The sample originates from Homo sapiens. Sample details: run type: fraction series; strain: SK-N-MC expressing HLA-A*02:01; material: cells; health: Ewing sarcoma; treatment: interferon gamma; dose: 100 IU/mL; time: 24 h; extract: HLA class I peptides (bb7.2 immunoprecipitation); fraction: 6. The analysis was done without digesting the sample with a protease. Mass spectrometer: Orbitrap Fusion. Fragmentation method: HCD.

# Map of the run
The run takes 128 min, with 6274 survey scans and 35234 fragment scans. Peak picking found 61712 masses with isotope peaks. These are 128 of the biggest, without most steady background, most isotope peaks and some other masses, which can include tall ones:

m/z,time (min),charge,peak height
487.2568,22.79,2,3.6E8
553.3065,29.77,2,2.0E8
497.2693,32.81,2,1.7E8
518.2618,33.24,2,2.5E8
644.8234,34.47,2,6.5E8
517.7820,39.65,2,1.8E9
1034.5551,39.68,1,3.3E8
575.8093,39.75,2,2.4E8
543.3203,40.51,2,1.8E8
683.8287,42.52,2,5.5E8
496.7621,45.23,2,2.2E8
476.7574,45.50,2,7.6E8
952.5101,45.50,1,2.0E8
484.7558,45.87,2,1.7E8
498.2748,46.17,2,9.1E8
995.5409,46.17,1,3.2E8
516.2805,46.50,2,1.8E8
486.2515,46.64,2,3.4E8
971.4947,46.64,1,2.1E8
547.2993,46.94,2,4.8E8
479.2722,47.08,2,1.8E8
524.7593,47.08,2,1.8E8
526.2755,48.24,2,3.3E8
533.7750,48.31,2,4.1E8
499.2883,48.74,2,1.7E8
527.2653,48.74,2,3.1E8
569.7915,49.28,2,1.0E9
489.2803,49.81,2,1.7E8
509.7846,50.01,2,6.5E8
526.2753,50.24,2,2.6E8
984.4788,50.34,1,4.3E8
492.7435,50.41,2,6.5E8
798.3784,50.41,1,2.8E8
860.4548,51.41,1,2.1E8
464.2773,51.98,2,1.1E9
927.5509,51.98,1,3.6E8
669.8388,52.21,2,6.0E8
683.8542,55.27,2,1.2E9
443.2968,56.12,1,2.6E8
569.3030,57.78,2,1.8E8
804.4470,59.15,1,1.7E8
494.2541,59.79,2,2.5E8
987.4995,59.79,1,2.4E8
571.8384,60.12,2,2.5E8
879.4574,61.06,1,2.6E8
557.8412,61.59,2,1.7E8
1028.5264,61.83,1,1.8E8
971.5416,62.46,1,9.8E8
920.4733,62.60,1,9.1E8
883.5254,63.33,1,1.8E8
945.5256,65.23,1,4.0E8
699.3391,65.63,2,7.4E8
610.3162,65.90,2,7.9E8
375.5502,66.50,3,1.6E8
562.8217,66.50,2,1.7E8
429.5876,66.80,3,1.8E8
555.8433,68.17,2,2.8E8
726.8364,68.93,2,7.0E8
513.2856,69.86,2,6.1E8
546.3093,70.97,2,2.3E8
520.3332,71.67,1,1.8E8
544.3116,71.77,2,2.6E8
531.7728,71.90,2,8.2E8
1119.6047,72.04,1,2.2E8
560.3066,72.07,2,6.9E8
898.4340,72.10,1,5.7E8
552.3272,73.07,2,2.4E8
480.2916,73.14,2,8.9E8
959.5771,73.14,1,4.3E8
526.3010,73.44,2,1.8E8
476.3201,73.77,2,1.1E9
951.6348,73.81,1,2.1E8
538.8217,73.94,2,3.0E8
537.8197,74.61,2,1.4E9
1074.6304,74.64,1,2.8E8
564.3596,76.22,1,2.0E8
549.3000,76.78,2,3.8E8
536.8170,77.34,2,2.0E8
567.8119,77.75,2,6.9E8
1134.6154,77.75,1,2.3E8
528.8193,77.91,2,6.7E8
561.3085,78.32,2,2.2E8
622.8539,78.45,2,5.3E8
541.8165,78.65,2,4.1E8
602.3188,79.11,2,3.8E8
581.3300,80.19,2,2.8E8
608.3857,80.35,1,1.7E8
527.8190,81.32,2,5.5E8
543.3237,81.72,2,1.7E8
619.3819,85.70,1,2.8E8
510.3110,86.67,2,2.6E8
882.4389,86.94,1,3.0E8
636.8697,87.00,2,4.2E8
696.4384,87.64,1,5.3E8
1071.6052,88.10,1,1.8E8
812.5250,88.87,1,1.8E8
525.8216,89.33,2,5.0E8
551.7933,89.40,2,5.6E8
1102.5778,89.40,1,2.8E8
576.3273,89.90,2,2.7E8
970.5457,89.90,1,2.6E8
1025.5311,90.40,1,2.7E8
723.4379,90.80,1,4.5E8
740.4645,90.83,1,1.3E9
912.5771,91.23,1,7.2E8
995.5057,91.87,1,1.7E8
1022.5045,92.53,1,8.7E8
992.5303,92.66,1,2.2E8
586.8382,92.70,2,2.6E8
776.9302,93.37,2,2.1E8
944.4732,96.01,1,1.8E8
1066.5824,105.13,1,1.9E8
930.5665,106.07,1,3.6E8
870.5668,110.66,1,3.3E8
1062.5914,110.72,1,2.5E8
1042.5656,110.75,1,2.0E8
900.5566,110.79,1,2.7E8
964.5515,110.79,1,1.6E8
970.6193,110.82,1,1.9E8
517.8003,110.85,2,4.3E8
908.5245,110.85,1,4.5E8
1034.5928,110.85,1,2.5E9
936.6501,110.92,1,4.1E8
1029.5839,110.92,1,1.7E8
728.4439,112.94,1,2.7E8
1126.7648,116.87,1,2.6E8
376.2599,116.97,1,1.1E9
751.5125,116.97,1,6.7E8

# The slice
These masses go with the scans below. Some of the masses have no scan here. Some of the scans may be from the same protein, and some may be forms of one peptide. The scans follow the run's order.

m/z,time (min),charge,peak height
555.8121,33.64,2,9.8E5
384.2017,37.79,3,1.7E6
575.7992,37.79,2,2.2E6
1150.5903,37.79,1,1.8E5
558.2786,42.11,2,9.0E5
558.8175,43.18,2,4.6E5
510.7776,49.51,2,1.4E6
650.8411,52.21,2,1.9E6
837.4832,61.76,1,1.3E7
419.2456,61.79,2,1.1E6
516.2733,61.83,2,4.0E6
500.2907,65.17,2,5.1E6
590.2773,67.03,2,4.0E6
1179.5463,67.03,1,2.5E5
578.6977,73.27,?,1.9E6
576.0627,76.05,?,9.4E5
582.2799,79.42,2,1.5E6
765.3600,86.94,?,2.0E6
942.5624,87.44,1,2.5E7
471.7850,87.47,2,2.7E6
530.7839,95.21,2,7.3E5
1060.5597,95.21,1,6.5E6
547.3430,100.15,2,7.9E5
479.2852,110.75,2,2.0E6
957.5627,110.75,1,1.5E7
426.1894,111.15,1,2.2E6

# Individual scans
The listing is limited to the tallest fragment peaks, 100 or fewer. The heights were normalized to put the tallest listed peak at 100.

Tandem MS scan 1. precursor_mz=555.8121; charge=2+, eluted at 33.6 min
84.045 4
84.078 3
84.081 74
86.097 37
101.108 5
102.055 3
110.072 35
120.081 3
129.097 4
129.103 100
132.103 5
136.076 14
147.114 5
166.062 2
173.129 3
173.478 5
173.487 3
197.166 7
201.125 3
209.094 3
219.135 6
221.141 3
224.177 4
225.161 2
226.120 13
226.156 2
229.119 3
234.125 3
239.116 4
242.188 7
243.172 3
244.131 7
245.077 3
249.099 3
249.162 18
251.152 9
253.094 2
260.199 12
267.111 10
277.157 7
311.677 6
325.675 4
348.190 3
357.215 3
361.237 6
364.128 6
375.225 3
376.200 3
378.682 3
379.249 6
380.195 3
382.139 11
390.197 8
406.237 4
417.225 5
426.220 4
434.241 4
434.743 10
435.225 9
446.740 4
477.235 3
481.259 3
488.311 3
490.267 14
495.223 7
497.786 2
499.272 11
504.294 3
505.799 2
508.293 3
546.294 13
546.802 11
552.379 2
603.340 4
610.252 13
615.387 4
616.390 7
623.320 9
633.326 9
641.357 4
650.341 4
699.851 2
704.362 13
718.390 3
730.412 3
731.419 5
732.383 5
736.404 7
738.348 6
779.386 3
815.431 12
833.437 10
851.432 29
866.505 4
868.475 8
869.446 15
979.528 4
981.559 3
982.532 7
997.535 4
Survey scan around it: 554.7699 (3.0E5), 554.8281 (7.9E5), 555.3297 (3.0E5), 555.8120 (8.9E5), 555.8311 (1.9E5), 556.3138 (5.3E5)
Rank 1: KLHEDLDKI - 99%
Source protein: Protein LTO1 homolog (LTO1, Q8WV07)
Fragment assignments:
84.045 → imm. E-18
84.081 → imm. K-17
86.097 → imm. L/I
101.108 → a1
102.055 → imm. E
110.072 → imm. H
132.103 → y1
224.177 → b2-18
225.161 → b2-17
242.188 → b2
243.172 → y2-17
260.199 → y2
357.215 → y3-18
361.237 → b3-18
364.128 → int. HED-18
375.225 → y3
379.249 → b3
380.195 → int. LHE
382.139 → int. HED
426.220 → b7^2
435.225 → y7^2
481.259 → b8-18^2
488.311 → y4
490.267 → b8^2
495.223 → int. LHED
508.293 → b4
603.340 → y5
623.320 → b5
718.390 → b6-18
732.383 → y6
736.404 → b6
851.432 → b7
869.446 → y7
979.528 → b8
982.532 → y8

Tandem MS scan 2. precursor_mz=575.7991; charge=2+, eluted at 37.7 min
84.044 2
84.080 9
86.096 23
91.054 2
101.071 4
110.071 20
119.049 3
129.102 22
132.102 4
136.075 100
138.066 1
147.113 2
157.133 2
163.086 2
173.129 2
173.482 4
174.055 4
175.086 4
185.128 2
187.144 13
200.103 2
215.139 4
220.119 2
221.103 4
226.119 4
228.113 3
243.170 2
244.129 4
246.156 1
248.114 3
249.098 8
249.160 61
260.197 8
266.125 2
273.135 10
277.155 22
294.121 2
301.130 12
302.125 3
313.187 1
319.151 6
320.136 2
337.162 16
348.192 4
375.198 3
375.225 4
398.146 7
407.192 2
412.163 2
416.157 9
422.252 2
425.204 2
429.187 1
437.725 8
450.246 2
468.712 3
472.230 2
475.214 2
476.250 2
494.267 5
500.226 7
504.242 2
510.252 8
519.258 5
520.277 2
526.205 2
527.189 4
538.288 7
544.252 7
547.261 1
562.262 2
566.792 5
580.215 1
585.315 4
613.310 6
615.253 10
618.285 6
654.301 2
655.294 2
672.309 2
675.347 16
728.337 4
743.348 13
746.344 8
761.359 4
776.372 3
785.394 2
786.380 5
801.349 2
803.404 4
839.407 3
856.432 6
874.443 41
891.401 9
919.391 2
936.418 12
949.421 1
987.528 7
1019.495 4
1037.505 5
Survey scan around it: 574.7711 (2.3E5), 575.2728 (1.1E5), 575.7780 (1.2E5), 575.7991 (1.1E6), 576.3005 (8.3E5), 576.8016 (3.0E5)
Rank 1: YLAQHYDKI - 99%
Source protein: N-alpha-acetyltransferase 15, NatA auxiliary subunit (NAA15, Q9BXJ9)
Fragment assignments:
84.044 → imm. Q-17
84.080 → imm. K-17
86.096 → imm. L/I
101.071 → imm. Q
110.071 → imm. H
132.102 → y1
136.075 → imm. Y
157.133 → int. LA-28
185.128 → int. LA
200.103 → int. AQ
243.170 → y2-17
244.129 → int. DK
249.160 → a2
260.197 → y2
266.125 → int. QH
273.135 → int. HY-28
277.155 → b2
301.130 → int. HY
313.187 → int. LAQ
337.162 → int. AQH
348.192 → b3
375.225 → y3
407.192 → int. YDK
416.157 → int. HYD
429.187 → int. QHY
437.725 → y7^2
450.246 → int. LAQH
476.250 → b4
494.267 → y8^2
500.226 → int. AQHY
510.252 → b8^2
520.277 → y4-18
538.288 → y4
544.252 → int. HYDK
566.792 → precursor-18^2
585.315 → a5
613.310 → b5
675.347 → y5
776.372 → b6
785.394 → y6-18
786.380 → y6-17
803.404 → y6
856.432 → y7-18
874.443 → y7
891.401 → b7
987.528 → y8
1019.495 → b8

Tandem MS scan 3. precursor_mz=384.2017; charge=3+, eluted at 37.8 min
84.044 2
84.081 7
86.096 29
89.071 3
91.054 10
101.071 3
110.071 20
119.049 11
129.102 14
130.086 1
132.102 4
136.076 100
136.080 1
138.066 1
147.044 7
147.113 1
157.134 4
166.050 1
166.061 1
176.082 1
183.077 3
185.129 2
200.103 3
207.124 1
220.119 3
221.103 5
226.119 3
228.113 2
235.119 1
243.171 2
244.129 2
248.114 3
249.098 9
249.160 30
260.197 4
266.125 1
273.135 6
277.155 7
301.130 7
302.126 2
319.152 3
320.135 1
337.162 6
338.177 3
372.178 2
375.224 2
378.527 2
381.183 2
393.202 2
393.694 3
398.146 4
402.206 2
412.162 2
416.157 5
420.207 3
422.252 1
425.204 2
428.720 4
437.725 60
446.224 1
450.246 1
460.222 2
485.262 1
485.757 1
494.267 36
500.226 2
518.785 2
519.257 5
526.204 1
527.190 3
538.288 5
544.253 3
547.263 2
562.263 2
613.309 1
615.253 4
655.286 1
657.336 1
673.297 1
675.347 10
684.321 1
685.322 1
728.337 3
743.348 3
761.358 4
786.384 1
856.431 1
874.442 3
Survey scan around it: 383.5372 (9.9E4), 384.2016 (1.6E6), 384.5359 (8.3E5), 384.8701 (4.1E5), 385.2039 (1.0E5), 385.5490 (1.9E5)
Same neutral mass as scan 2, at another charge and at about the same time. The peaks in common include that scan's y1, y2, y3, y4, y5, y7, y7^2 and y8^2.
Rank 1: YLAQHYDKI - 99%
Source protein: N-alpha-acetyltransferase 15, NatA auxiliary subunit (NAA15, Q9BXJ9)
Fragment assignments:
84.044 → imm. Q-17
84.081 → imm. K-17
86.096 → imm. L/I
101.071 → imm. Q
110.071 → imm. H
132.102 → y1
136.076 → imm. Y
157.134 → int. LA-28
185.129 → int. LA
200.103 → int. AQ
243.171 → y2-17
244.129 → int. DK
249.160 → a2
260.197 → y2
266.125 → int. QH
273.135 → int. HY-28
277.155 → b2
301.130 → int. HY
337.162 → int. AQH
338.177 → y5^2
375.224 → y3
378.527 → precursor-17^3
393.202 → y6-18^2
393.694 → y6-17^2
402.206 → y6^2
416.157 → int. HYD
428.720 → y7-18^2
437.725 → y7^2
450.246 → int. LAQH
485.262 → y8-18^2
485.757 → y8-17^2
494.267 → y8^2
500.226 → int. AQHY
538.288 → y4
544.253 → int. HYDK
613.309 → b5
657.336 → y5-18
675.347 → y5
786.384 → y6-17
856.431 → y7-18
874.442 → y7

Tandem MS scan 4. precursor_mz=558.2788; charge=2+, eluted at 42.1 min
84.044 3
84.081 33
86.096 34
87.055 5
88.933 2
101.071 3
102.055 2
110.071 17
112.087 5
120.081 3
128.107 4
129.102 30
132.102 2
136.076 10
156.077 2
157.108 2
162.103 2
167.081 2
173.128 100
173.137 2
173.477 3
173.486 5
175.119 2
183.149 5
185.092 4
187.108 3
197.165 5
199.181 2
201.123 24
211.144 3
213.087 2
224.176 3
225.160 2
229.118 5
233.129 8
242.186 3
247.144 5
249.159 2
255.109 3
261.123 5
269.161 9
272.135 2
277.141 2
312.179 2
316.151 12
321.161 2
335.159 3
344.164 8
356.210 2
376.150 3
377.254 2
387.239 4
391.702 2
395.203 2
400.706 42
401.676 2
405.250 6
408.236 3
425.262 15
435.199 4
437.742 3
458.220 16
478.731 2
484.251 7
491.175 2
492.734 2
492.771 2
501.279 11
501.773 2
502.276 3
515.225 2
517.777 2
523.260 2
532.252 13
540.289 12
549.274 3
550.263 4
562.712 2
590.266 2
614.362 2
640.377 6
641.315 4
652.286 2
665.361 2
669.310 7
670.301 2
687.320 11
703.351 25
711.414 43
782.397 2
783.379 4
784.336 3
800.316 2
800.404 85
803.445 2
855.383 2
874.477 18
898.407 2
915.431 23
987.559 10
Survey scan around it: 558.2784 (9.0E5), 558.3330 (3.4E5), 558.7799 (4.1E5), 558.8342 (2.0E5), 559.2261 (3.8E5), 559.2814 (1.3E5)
Rank 1: SLDPYDRHL - 99%
Source protein: RNA-binding protein 4 (RBM4, Q9BWF3)
Fragment assignments:
86.096 → imm. L/I
110.071 → imm. H
112.087 → imm. R-17
132.102 → y1
136.076 → imm. Y
173.128 → a2
185.092 → int. DP-28
201.123 → b2
213.087 → int. DP
229.118 → int. LD
233.129 → int. PY-28
261.123 → int. PY
269.161 → y2
272.135 → int. DR
316.151 → b3
376.150 → int. DPY
391.702 → y6-18^2
400.706 → y6^2
408.236 → y3-17
425.262 → y3
435.199 → int. YDR
458.220 → y7^2
491.175 → int. DPYD
492.734 → b8^2
523.260 → y4-17
532.252 → int. PYDR
540.289 → y4
549.274 → precursor-18^2
669.310 → int. PYDRH
703.351 → y5
782.397 → y6-18
783.379 → y6-17
800.404 → y6
898.407 → y7-17
915.431 → y7

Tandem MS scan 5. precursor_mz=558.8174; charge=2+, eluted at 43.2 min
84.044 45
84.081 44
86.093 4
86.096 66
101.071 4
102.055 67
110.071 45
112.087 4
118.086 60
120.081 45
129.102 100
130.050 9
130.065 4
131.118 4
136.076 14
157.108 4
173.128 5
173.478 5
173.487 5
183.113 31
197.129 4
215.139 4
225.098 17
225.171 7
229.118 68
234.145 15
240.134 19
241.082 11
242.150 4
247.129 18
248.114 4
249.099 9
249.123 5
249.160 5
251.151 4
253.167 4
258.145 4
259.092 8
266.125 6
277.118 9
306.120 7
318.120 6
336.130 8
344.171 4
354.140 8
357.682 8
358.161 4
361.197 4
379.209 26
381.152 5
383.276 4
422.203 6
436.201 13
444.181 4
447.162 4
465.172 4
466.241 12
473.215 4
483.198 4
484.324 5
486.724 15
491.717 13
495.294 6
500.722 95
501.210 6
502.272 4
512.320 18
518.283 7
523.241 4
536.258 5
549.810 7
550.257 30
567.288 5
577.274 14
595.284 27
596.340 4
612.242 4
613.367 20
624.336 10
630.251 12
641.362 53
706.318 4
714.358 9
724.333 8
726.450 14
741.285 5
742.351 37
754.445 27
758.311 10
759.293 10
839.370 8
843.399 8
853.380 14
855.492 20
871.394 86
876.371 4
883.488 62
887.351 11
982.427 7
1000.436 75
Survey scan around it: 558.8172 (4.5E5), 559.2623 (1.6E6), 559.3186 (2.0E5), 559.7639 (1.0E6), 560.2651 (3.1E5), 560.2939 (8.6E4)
Rank 1: RILEEIEKS - 70%; another sequence or form - 30%
Source protein: Calmodulin-regulated spectrin-associated protein 3 (CAMSAP3, Q9P1Y5), if the peptide is right
Fragment assignments:
84.044 → imm. E-18
84.081 → imm. K-17
86.096 → imm. L/I
102.055 → imm. E
112.087 → imm. R-17
234.145 → y2
253.167 → b2-17
383.276 → b3
484.324 → a4
495.294 → b4-17
512.320 → b4
549.810 → precursor-18^2
613.367 → a5
624.336 → b5-17
641.362 → b5
726.450 → a6
754.445 → b6
855.492 → a7
883.488 → b7
Further peaks fit a co-eluting peptide: IQHSEFEEV, 2+, precursor 559.26. Ions: y1 118.086, b2 242.150, y2 247.129, b3 379.209, b4 466.241, y4 523.241, b5 595.284, b6 742.351, b7 871.394, y7 876.371, b8 1000.436

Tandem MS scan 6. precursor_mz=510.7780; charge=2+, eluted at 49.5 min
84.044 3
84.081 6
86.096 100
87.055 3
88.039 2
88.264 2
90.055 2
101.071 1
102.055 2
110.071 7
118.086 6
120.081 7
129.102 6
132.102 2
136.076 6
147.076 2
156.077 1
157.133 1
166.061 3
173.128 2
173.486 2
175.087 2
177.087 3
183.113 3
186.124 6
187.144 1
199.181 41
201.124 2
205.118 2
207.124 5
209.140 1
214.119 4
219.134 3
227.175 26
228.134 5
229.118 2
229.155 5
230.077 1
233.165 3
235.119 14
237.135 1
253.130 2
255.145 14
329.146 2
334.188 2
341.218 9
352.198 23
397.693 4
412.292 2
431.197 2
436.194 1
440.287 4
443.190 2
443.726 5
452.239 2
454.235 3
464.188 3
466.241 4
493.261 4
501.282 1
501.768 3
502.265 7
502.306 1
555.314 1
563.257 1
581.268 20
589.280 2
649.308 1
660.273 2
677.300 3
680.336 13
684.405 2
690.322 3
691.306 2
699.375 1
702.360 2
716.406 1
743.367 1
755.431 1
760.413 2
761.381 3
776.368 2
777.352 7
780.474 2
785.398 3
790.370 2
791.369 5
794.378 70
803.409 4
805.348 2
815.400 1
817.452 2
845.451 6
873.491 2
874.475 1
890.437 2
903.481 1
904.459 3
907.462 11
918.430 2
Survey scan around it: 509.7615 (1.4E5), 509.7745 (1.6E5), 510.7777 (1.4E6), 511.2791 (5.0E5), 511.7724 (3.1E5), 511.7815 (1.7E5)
Rank 1: ILNVDNPHV - 99%
Source protein: Glutamate receptor ionotropic, kainate 3 (GRIK3, Q13003)
Fragment assignments:
86.096 → imm. L/I
87.055 → imm. N
88.039 → imm. D
110.071 → imm. H
118.086 → y1
186.124 → int. NV-28
199.181 → a2
207.124 → int. PH-28
214.119 → int. NV
227.175 → b2
228.134 → int. LN
230.077 → int. DN
235.119 → int. PH
237.135 → y2-18
255.145 → y2
329.146 → int. NVD
334.188 → y3-18
341.218 → b3
352.198 → y3
397.693 → y7^2
412.292 → a4
440.287 → b4
443.190 → int. NVDN
443.726 → b8-17^2
452.239 → b8^2
454.235 → y8^2
464.188 → int. DNPH
466.241 → y4
501.768 → precursor-18^2
502.265 → precursor-17^2
555.314 → b5
563.257 → y5-18
581.268 → y5
680.336 → y6
776.368 → y7-18
777.352 → y7-17
794.378 → y7
890.437 → y8-17
907.462 → y8

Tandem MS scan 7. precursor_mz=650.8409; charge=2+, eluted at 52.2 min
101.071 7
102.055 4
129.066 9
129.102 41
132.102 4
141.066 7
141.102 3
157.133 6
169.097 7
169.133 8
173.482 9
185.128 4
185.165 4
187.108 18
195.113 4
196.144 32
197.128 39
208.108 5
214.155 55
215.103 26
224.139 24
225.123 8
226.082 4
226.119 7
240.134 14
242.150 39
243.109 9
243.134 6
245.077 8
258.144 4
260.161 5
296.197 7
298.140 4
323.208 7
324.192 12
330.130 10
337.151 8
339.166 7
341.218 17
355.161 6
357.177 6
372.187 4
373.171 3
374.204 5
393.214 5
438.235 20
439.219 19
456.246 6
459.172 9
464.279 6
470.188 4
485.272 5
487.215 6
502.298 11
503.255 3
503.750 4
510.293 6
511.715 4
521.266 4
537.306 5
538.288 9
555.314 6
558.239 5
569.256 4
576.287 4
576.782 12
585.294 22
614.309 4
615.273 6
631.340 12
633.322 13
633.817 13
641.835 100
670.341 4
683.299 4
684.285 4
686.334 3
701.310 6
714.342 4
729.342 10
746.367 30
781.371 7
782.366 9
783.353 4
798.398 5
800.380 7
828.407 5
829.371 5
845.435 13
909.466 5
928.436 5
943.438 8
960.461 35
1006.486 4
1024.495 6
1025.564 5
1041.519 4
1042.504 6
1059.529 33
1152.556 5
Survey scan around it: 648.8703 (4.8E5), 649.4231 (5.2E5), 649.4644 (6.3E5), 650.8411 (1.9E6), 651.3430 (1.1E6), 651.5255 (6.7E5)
Rank 1: QLVDVDEKNQL - 99%
Source protein: Neuronal acetylcholine receptor subunit beta-3 (CHRNB3, Q05901) (or a close relative)
Fragment assignments:
101.071 → a1
102.055 → imm. E
132.102 → y1
187.108 → int. VD-28
214.155 → a2
215.103 → int. VD
224.139 → b2-18
225.123 → b2-17
240.134 → int. EK-18
242.150 → b2
243.109 → int. NQ
243.134 → y2-17
245.077 → int. DE
258.144 → int. EK
260.161 → y2
323.208 → b3-18
324.192 → b3-17
330.130 → int. DVD
341.218 → b3
355.161 → int. DEK-18
357.177 → y3-17
372.187 → int. EKN
373.171 → int. DEK
374.204 → y3
438.235 → b4-18
439.219 → b4-17
456.246 → b4
459.172 → int. DVDE
485.272 → y4-17
487.215 → int. DEKN
502.298 → y4
521.266 → b9^2
537.306 → b5-18
538.288 → b5-17
555.314 → b5
576.287 → b10-18^2
576.782 → b10-17^2
585.294 → b10^2
614.309 → y5-17
631.340 → y5
641.835 → precursor-18^2
670.341 → b6
729.342 → y6-17
746.367 → y6
781.371 → b7-18
828.407 → y7-17
845.435 → y7
909.466 → b8-18
943.438 → y8-17
960.461 → y8
1024.495 → b9-17
1041.519 → b9
1042.504 → y9-17
1059.529 → y9
1152.556 → b10-17

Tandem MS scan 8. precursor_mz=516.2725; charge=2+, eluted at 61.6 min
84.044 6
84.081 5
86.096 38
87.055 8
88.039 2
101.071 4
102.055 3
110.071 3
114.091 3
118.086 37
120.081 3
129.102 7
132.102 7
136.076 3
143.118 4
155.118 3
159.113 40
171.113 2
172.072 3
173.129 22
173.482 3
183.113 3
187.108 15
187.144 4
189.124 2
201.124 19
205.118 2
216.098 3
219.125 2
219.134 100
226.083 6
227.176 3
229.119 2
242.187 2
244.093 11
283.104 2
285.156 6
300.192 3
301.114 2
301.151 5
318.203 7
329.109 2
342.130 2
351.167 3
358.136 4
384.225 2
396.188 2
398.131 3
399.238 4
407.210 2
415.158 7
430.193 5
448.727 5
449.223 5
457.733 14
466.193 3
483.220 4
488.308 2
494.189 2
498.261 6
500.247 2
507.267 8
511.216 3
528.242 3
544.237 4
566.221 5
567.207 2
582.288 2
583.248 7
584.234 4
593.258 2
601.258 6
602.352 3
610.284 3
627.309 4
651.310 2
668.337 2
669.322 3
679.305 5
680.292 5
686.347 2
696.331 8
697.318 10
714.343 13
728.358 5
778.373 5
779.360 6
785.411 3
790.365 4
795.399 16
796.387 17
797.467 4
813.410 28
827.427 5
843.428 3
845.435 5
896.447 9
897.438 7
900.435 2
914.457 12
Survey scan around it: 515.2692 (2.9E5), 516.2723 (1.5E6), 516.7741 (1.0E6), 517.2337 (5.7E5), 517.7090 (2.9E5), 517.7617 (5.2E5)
Rank 1: SVNENGLVTV - 99%
Source protein: RNA-binding protein FXR1 (FXR1, P51114)
Fragment assignments:
84.044 → imm. E-18
86.096 → imm. L/I
87.055 → imm. N
102.055 → imm. E
118.086 → y1
143.118 → int. GL-28
159.113 → a2
171.113 → int. GL
172.072 → int. NG
187.108 → b2
201.124 → y2-18
216.098 → int. NE-28
219.134 → y2
226.083 → int. NE-18
244.093 → int. NE
283.104 → int. ENG-18
285.156 → int. NGL
300.192 → y3-18
301.114 → int. ENG
301.151 → b3
318.203 → y3
358.136 → int. NEN
384.225 → int. NGLV
415.158 → int. NENG
430.193 → b4
488.308 → y5
507.267 → precursor-18^2
544.237 → b5
583.248 → b6-18
584.234 → b6-17
601.258 → b6
602.352 → y6
686.347 → a7
696.331 → b7-18
697.318 → b7-17
714.343 → b7
785.411 → a8
795.399 → b8-18
796.387 → b8-17
813.410 → b8
827.427 → y8-18
845.435 → y8
896.447 → b9-18
897.438 → b9-17
914.457 → b9

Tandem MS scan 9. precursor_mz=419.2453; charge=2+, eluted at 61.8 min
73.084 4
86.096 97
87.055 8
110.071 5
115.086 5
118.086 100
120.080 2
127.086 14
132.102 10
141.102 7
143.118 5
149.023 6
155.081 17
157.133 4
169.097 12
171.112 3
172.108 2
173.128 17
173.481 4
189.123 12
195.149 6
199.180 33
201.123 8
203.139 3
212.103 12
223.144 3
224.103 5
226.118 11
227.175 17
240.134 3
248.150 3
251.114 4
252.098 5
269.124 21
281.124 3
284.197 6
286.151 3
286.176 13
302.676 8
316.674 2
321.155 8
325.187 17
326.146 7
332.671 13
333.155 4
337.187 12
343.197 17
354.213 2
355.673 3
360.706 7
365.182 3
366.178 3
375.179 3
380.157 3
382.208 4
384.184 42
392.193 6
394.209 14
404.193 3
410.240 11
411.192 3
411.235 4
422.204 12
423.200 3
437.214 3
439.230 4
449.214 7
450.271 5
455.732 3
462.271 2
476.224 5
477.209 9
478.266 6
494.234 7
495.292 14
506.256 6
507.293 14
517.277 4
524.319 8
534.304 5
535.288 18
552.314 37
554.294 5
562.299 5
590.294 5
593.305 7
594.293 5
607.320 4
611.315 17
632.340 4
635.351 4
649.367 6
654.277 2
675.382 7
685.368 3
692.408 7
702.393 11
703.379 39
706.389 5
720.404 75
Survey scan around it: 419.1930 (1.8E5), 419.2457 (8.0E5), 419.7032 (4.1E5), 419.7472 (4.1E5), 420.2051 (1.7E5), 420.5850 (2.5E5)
Rank 1: LLGPNGPAV - 99%
Source protein: Cytoplasmic dynein 1 light intermediate chain 2 (DYNC1LI2, O43237)
Fragment assignments:
86.096 → imm. L/I
87.055 → imm. N
118.086 → y1
127.086 → int. GP-28
141.102 → int. PA-28
155.081 → int. GP
169.097 → int. PA
171.112 → y2-18
189.123 → y2
199.180 → a2
212.103 → int. PN
226.118 → int. GPA
227.175 → b2
269.124 → int. GPN
284.197 → b3
286.176 → y3
325.187 → y4-18
326.146 → int. GPNG
343.197 → y4
366.178 → int. PNGP
382.208 → int. LGPN
410.240 → precursor-18^2
437.214 → int. PNGPA
478.266 → b5-17
495.292 → b5
524.319 → a6
534.304 → b6-18
535.288 → b6-17
552.314 → b6
554.294 → y6
594.293 → y7-17
611.315 → y7
632.340 → b7-17
649.367 → b7
692.408 → a8
702.393 → b8-18
703.379 → b8-17
720.404 → b8

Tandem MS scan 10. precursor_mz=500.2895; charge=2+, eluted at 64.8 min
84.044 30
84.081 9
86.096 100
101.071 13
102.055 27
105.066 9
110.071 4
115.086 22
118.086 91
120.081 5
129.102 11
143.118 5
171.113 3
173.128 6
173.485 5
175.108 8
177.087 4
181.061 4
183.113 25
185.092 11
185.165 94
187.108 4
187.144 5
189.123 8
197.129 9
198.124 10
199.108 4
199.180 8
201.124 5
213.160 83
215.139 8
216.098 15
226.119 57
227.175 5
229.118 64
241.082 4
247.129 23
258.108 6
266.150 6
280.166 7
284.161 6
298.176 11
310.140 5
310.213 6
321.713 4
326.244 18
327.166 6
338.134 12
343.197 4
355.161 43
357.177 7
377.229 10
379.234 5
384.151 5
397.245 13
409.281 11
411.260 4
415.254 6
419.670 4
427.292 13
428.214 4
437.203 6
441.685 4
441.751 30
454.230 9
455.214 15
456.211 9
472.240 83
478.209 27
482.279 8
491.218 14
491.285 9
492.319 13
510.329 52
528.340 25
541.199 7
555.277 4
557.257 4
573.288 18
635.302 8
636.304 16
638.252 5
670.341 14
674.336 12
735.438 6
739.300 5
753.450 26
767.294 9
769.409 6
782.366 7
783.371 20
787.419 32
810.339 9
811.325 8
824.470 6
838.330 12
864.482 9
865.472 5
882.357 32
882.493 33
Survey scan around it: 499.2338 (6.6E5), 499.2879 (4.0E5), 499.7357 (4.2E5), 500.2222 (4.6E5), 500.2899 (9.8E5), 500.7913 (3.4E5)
Rank 1: VIITTPQEV - 99%
Source protein: Cytosolic Fe-S cluster assembly factor NUBP1 (NUBP1, P53384)
Fragment assignments:
84.044 → imm. E-18
86.096 → imm. L/I
101.071 → imm. Q
102.055 → imm. E
118.086 → y1
171.113 → int. TP-28
185.165 → a2
187.144 → int. IT-28
197.129 → int. IT-18
198.124 → int. PQ-28
199.108 → int. TP
199.180 → int. II-28
213.160 → b2
215.139 → int. IT
226.119 → int. PQ
227.175 → int. II
229.118 → y2-18
247.129 → y2
258.108 → int. QE
326.244 → b3
327.166 → int. TPQ
355.161 → int. PQE
357.177 → y3-18
409.281 → b4-18
427.292 → b4
428.214 → int. TTPQ
454.230 → y4-18
455.214 → y4-17
456.211 → int. TPQE
472.240 → y4
491.285 → precursor-18^2
510.329 → b5-18
528.340 → b5
555.277 → y5-18
573.288 → y5
674.336 → y6
735.438 → b7-18
753.450 → b7
769.409 → y7-18
787.419 → y7
864.482 → b8-18
865.472 → b8-17
882.493 → b8

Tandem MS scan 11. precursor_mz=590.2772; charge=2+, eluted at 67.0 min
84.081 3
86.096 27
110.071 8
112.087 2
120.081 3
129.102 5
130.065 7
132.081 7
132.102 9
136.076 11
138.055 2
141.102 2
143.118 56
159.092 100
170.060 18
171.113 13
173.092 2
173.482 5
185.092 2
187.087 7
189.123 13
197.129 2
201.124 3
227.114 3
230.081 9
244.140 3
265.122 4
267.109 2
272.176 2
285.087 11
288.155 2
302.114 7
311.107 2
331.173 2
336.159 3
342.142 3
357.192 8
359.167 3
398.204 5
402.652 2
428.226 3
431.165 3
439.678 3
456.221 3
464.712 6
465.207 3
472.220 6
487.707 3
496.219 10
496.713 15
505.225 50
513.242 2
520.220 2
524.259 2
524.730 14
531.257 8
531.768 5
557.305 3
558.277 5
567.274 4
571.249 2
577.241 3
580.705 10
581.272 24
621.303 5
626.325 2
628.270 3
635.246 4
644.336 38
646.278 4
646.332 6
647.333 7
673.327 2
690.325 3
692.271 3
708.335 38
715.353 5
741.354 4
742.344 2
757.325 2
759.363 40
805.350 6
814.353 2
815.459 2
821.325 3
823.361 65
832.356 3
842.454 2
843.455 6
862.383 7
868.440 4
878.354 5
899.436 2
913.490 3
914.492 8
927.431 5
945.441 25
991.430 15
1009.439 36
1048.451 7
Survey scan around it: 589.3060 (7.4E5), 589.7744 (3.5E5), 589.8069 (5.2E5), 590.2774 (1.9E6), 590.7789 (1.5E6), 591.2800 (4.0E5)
Rank 1: GLWDSRM(ox)EGL - 99%
Source protein: Zinc finger protein 624 (ZNF624, Q9P2J8)
Fragment assignments:
86.096 → imm. L/I
112.087 → imm. R-17
132.102 → y1
143.118 → a2
159.092 → imm. W
171.113 → b2
189.123 → y2
244.140 → int. SR
302.114 → int. WD
357.192 → b3
359.167 → int. DSR
472.220 → b4
487.707 → b8-17^2
496.219 → b8^2
496.713 → y8-17^2
505.225 → y8^2
520.220 → int. SRM(ox)E
524.730 → b9^2
557.305 → y5-64
558.277 → precursor-64^2
581.272 → precursor-18^2
621.303 → y5
644.336 → y6-64
690.325 → y6-18
708.335 → y6
715.353 → b6
759.363 → y7-64
805.350 → y7-18
823.361 → y7
862.383 → b7
927.431 → b8-64
945.441 → y8-64
991.430 → b8
1009.439 → y8
1048.451 → b9
Further peaks fit a co-eluting peptide: RLFNDPVAM(ox)V, 2+, precursor 589.31. Ions: y2 265.122, y3 336.159, b5 646.332, b7 842.454, b8 913.490

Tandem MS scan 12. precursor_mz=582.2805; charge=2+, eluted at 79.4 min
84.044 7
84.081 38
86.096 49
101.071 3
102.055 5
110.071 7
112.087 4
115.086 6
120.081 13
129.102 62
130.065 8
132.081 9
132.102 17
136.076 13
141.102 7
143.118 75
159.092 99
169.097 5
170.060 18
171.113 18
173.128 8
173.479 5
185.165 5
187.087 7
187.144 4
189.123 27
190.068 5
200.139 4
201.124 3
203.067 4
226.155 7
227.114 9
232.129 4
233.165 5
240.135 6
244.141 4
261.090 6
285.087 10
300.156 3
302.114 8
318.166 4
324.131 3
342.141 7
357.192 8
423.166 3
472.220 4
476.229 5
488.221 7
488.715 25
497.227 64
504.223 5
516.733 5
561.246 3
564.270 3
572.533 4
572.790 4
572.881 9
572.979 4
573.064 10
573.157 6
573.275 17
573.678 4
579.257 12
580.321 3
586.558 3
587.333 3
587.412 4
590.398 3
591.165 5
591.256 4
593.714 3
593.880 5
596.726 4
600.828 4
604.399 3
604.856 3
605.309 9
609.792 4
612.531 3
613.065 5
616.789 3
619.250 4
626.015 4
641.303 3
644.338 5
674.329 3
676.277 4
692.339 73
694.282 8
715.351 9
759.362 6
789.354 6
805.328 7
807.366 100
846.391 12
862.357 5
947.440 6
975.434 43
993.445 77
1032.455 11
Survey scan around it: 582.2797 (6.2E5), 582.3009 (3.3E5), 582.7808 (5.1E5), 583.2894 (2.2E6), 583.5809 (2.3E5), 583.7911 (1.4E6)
Compared with scan 11, this peptide measures about 15.99 Da lighter. Recurring here: that scan's b2, b3, b4, b6, y1 and y2. Shifted by that mass, divided by the ion's charge: scan 11's b7 to 846.391, b8 to 975.434, b8^2 to 488.221, b9 to 1032.455, b9^2 to 516.733.
Rank 1: GLWDSRMEGL - 99%
Source protein: Zinc finger protein 624 (ZNF624, Q9P2J8)
Fragment assignments:
84.044 → imm. E-18
86.096 → imm. L/I
102.055 → imm. E
112.087 → imm. R-17
132.102 → y1
143.118 → a2
159.092 → imm. W
171.113 → b2
189.123 → y2
203.067 → int. DS
244.141 → int. SR
261.090 → int. ME
300.156 → y3-18
302.114 → int. WD
318.166 → y3
357.192 → b3
472.220 → b4
488.221 → b8^2
488.715 → y8-17^2
497.227 → y8^2
504.223 → int. SRME
516.733 → b9^2
573.275 → precursor-18^2
605.309 → y5
674.329 → y6-18
692.339 → y6
715.351 → b6
789.354 → y7-18
807.366 → y7
846.391 → b7
947.440 → a8
975.434 → b8
993.445 → y8
1032.455 → b9

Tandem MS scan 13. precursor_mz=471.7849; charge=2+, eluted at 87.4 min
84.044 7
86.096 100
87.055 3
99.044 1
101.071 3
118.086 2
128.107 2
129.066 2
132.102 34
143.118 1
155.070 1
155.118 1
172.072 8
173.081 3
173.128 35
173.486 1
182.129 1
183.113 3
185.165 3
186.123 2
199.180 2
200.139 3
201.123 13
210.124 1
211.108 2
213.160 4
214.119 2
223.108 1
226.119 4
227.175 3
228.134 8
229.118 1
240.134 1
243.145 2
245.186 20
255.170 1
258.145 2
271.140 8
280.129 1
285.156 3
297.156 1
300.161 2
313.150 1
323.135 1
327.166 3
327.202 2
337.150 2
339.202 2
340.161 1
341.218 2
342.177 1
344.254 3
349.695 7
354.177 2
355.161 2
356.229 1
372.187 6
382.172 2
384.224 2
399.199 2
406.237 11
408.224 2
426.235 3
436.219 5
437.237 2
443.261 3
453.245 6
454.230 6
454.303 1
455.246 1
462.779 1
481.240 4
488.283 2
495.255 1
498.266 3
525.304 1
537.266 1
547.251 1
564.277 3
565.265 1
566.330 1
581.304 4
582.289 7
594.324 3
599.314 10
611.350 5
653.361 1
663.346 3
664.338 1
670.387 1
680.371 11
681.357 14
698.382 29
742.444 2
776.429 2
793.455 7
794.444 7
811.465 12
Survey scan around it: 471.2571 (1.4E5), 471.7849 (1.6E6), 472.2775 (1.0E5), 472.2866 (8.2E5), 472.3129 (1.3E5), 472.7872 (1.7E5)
Rank 1: SIGNVQVLL - 95%
Source protein: RNA-binding protein FXR1 (FXR1, P51114)
Fragment assignments:
84.044 → imm. Q-17
86.096 → imm. L/I
87.055 → imm. N
101.071 → imm. Q
132.102 → y1
172.072 → int. GN
173.128 → a2
183.113 → b2-18
185.165 → int. VL-28
186.123 → int. NV-28
200.139 → int. VQ-28
201.123 → b2
213.160 → int. VL
214.119 → int. NV
227.175 → y2-18
228.134 → int. VQ
240.134 → b3-18
245.186 → y2
258.145 → b3
271.140 → int. GNV
285.156 → int. IGN
327.202 → int. VQV
341.218 → int. QVL
342.177 → int. NVQ
344.254 → y3
354.177 → b4-18
355.161 → b4-17
372.187 → b4
384.224 → int. IGNV
399.199 → int. GNVQ
453.245 → b5-18
454.230 → b5-17
454.303 → y4-18
462.779 → precursor-18^2
581.304 → b6-18
582.289 → b6-17
599.314 → b6
670.387 → a7
680.371 → b7-18
681.357 → b7-17
698.382 → b7
742.444 → y7
793.455 → b8-18
794.444 → b8-17
811.465 → b8

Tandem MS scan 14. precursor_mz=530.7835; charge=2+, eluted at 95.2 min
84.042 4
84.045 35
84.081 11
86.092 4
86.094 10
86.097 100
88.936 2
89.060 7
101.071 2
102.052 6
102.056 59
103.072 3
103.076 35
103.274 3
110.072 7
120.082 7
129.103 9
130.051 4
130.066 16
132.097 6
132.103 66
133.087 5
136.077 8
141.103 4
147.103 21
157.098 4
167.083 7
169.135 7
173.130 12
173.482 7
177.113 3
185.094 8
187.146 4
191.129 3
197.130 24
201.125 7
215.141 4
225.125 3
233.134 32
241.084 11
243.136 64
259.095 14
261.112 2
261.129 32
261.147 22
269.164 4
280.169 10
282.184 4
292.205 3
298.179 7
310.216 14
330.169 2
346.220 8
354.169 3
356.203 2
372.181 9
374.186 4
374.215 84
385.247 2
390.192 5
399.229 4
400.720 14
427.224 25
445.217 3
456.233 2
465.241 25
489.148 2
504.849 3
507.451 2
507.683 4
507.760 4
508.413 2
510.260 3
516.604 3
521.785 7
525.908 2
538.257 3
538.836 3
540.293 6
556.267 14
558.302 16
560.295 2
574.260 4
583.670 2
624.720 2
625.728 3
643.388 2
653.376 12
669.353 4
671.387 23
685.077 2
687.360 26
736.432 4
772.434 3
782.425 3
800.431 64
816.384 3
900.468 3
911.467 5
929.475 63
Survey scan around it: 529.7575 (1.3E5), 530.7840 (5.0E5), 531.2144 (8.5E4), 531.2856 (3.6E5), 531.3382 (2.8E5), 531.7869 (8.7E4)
Rank 1: M(ox)IIPSLEEL - 99%
Source protein: Nucleolar and spindle-associated protein 1 (NUSAP1, Q9BXS6)
Fragment assignments:
84.045 → imm. E-18
86.097 → imm. L/I
102.056 → imm. E
132.103 → y1
157.098 → int. PS-28
167.083 → int. PS-18
173.130 → int. SL-28
185.094 → int. PS
197.130 → b2-64
201.125 → int. SL
233.134 → a2
241.084 → int. EE-18
243.136 → y2-18
259.095 → int. EE
261.129 → b2
261.147 → y2
280.169 → int. IPS-18
298.179 → int. IPS
310.216 → b3-64
330.169 → int. SLE
346.220 → a3
356.203 → b3-18
372.181 → y3-18
374.215 → b3
390.192 → y3
427.224 → int. PSLE
521.785 → precursor-18^2
540.293 → b5-18
556.267 → int. PSLEE
558.302 → b5
643.388 → a6
653.376 → b6-18
669.353 → y6-18
671.387 → b6
687.360 → y6
736.432 → b7-64
772.434 → a7
782.425 → b7-18
800.431 → b7
911.467 → b8-18
929.475 → b8

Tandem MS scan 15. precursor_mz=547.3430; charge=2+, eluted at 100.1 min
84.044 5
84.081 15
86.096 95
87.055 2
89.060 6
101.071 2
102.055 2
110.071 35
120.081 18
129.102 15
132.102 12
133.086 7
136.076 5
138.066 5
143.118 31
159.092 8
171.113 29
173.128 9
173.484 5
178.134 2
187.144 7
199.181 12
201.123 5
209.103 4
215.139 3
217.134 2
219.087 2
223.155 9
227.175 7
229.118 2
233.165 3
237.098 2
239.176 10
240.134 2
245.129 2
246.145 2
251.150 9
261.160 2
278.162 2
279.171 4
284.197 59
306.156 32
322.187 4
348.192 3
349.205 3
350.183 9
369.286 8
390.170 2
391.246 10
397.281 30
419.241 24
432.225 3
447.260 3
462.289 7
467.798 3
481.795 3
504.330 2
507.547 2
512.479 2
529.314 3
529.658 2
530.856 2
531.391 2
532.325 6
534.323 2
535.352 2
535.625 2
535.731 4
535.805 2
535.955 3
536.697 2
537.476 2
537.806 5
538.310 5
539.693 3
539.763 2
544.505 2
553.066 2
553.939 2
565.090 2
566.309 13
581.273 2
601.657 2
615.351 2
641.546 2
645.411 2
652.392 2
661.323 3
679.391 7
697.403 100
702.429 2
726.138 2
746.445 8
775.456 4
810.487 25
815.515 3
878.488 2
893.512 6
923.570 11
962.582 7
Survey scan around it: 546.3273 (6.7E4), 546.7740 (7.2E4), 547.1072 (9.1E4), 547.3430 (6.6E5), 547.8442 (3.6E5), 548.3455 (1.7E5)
Rank 1: GLLIPAHIFI - 99%
Source protein: Sodium-dependent multivitamin transporter (SLC5A6, Q9Y289)
Fragment assignments:
86.096 → imm. L/I
110.071 → imm. H
120.081 → imm. F
132.102 → y1
143.118 → a2
171.113 → b2
199.181 → int. LL-28
209.103 → int. AH
223.155 → int. HI-28
227.175 → int. LL
251.150 → int. HI
261.160 → y2-18
279.171 → y2
284.197 → b3
306.156 → int. PAH
322.187 → int. AHI
349.205 → y6^2
369.286 → a4
397.281 → b4
419.241 → int. IPAH
462.289 → y8^2
481.795 → b9^2
529.314 → y4
566.309 → int. PAHIF
697.403 → y6
702.429 → b7
810.487 → y7
815.515 → b8
923.570 → y8
962.582 → b9

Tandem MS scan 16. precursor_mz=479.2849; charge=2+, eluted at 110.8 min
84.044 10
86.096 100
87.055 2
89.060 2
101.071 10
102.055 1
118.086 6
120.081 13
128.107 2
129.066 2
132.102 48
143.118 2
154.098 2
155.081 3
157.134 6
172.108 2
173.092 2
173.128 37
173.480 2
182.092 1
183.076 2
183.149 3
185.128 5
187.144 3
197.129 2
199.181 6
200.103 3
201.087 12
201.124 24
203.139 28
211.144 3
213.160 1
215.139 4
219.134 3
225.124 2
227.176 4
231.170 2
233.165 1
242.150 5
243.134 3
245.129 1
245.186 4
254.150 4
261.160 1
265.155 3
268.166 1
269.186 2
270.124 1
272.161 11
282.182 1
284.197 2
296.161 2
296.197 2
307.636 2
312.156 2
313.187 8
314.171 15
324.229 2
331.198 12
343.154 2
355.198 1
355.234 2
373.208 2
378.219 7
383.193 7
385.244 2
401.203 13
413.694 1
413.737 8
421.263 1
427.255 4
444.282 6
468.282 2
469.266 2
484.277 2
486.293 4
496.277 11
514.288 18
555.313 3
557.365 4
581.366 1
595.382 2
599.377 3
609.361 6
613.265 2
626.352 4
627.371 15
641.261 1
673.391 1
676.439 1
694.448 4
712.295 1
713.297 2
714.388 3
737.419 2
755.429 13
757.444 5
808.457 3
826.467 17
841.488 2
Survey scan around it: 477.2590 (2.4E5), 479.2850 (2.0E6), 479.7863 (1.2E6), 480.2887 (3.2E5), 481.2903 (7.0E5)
Rank 1: SLAELIQAL - 99%
Source protein: Sestrin-2 (SESN2, P58004)
Fragment assignments:
84.044 → imm. E-18
86.096 → imm. L/I
101.071 → imm. Q
102.055 → imm. E
132.102 → y1
172.108 → int. QA-28
173.092 → int. AE-28
173.128 → a2
183.076 → int. AE-18
185.128 → y2-18
199.181 → int. LI-28
200.103 → int. QA
201.087 → int. AE
201.124 → b2
203.139 → y2
215.139 → int. EL-28
225.124 → int. EL-18
227.176 → int. LI
242.150 → int. IQ
243.134 → int. EL
254.150 → b3-18
272.161 → b3
313.187 → y3-18
314.171 → y3-17
331.198 → y3
355.234 → int. LIQ
373.208 → a4
383.193 → b4-18
401.203 → b4
427.255 → y4-17
444.282 → y4
484.277 → int. ELIQ
486.293 → a5
496.277 → b5-18
514.288 → b5
557.365 → y5
599.377 → a6
609.361 → b6-18
627.371 → b6
737.419 → b7-18
755.429 → b7
757.444 → y7
808.457 → b8-18
826.467 → b8

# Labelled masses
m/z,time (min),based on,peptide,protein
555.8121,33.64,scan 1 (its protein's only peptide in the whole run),KLHEDLDKI,LTO1 (rests on one peptide)
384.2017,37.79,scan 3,YLAQHYDKI,NAA15
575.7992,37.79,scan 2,YLAQHYDKI,NAA15
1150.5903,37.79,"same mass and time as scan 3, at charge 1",YLAQHYDKI,NAA15
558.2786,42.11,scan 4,SLDPYDRHL,RBM4
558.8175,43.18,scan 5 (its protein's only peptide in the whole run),RILEEIEKS (uncertain),"CAMSAP3, if the peptide is right (rests on one peptide)"
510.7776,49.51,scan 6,ILNVDNPHV,GRIK3
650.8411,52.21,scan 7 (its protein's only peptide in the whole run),QLVDVDEKNQL,CHRNB3 (or a close relative) (rests on one peptide)
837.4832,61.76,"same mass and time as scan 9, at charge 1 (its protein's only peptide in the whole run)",LLGPNGPAV,DYNC1LI2 (rests on one peptide)
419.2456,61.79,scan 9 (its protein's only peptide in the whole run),LLGPNGPAV,DYNC1LI2 (rests on one peptide)
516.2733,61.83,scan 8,SVNENGLVTV,FXR1
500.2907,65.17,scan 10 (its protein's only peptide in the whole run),VIITTPQEV,NUBP1 (rests on one peptide)
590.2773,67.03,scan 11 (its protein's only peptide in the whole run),GLWDSRM(ox)EGL,ZNF624 (rests on one peptide)
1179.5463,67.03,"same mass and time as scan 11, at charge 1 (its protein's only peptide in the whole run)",GLWDSRM(ox)EGL,ZNF624 (rests on one peptide)
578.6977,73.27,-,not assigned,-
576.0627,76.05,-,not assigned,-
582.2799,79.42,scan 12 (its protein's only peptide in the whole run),GLWDSRMEGL,ZNF624 (rests on one peptide)
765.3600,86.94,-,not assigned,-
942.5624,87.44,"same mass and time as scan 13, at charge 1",SIGNVQVLL,FXR1
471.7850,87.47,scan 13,SIGNVQVLL,FXR1
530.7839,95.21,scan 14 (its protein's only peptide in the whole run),M(ox)IIPSLEEL,NUSAP1 (rests on one peptide)
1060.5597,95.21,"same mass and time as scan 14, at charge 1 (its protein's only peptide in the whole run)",M(ox)IIPSLEEL,NUSAP1 (rests on one peptide)
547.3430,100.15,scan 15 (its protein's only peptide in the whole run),GLLIPAHIFI,SLC5A6 (rests on one peptide)
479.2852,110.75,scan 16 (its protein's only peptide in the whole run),SLAELIQAL,SESN2 (rests on one peptide)
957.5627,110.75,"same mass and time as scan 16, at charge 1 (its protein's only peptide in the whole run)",SLAELIQAL,SESN2 (rests on one peptide)
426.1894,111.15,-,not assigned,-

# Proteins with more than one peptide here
- Scans 8 and 13: 2 peptides of RNA-binding protein FXR1 (FXR1, P51114). These scans cover residues 343-351 and 528-537 of its 621 residues.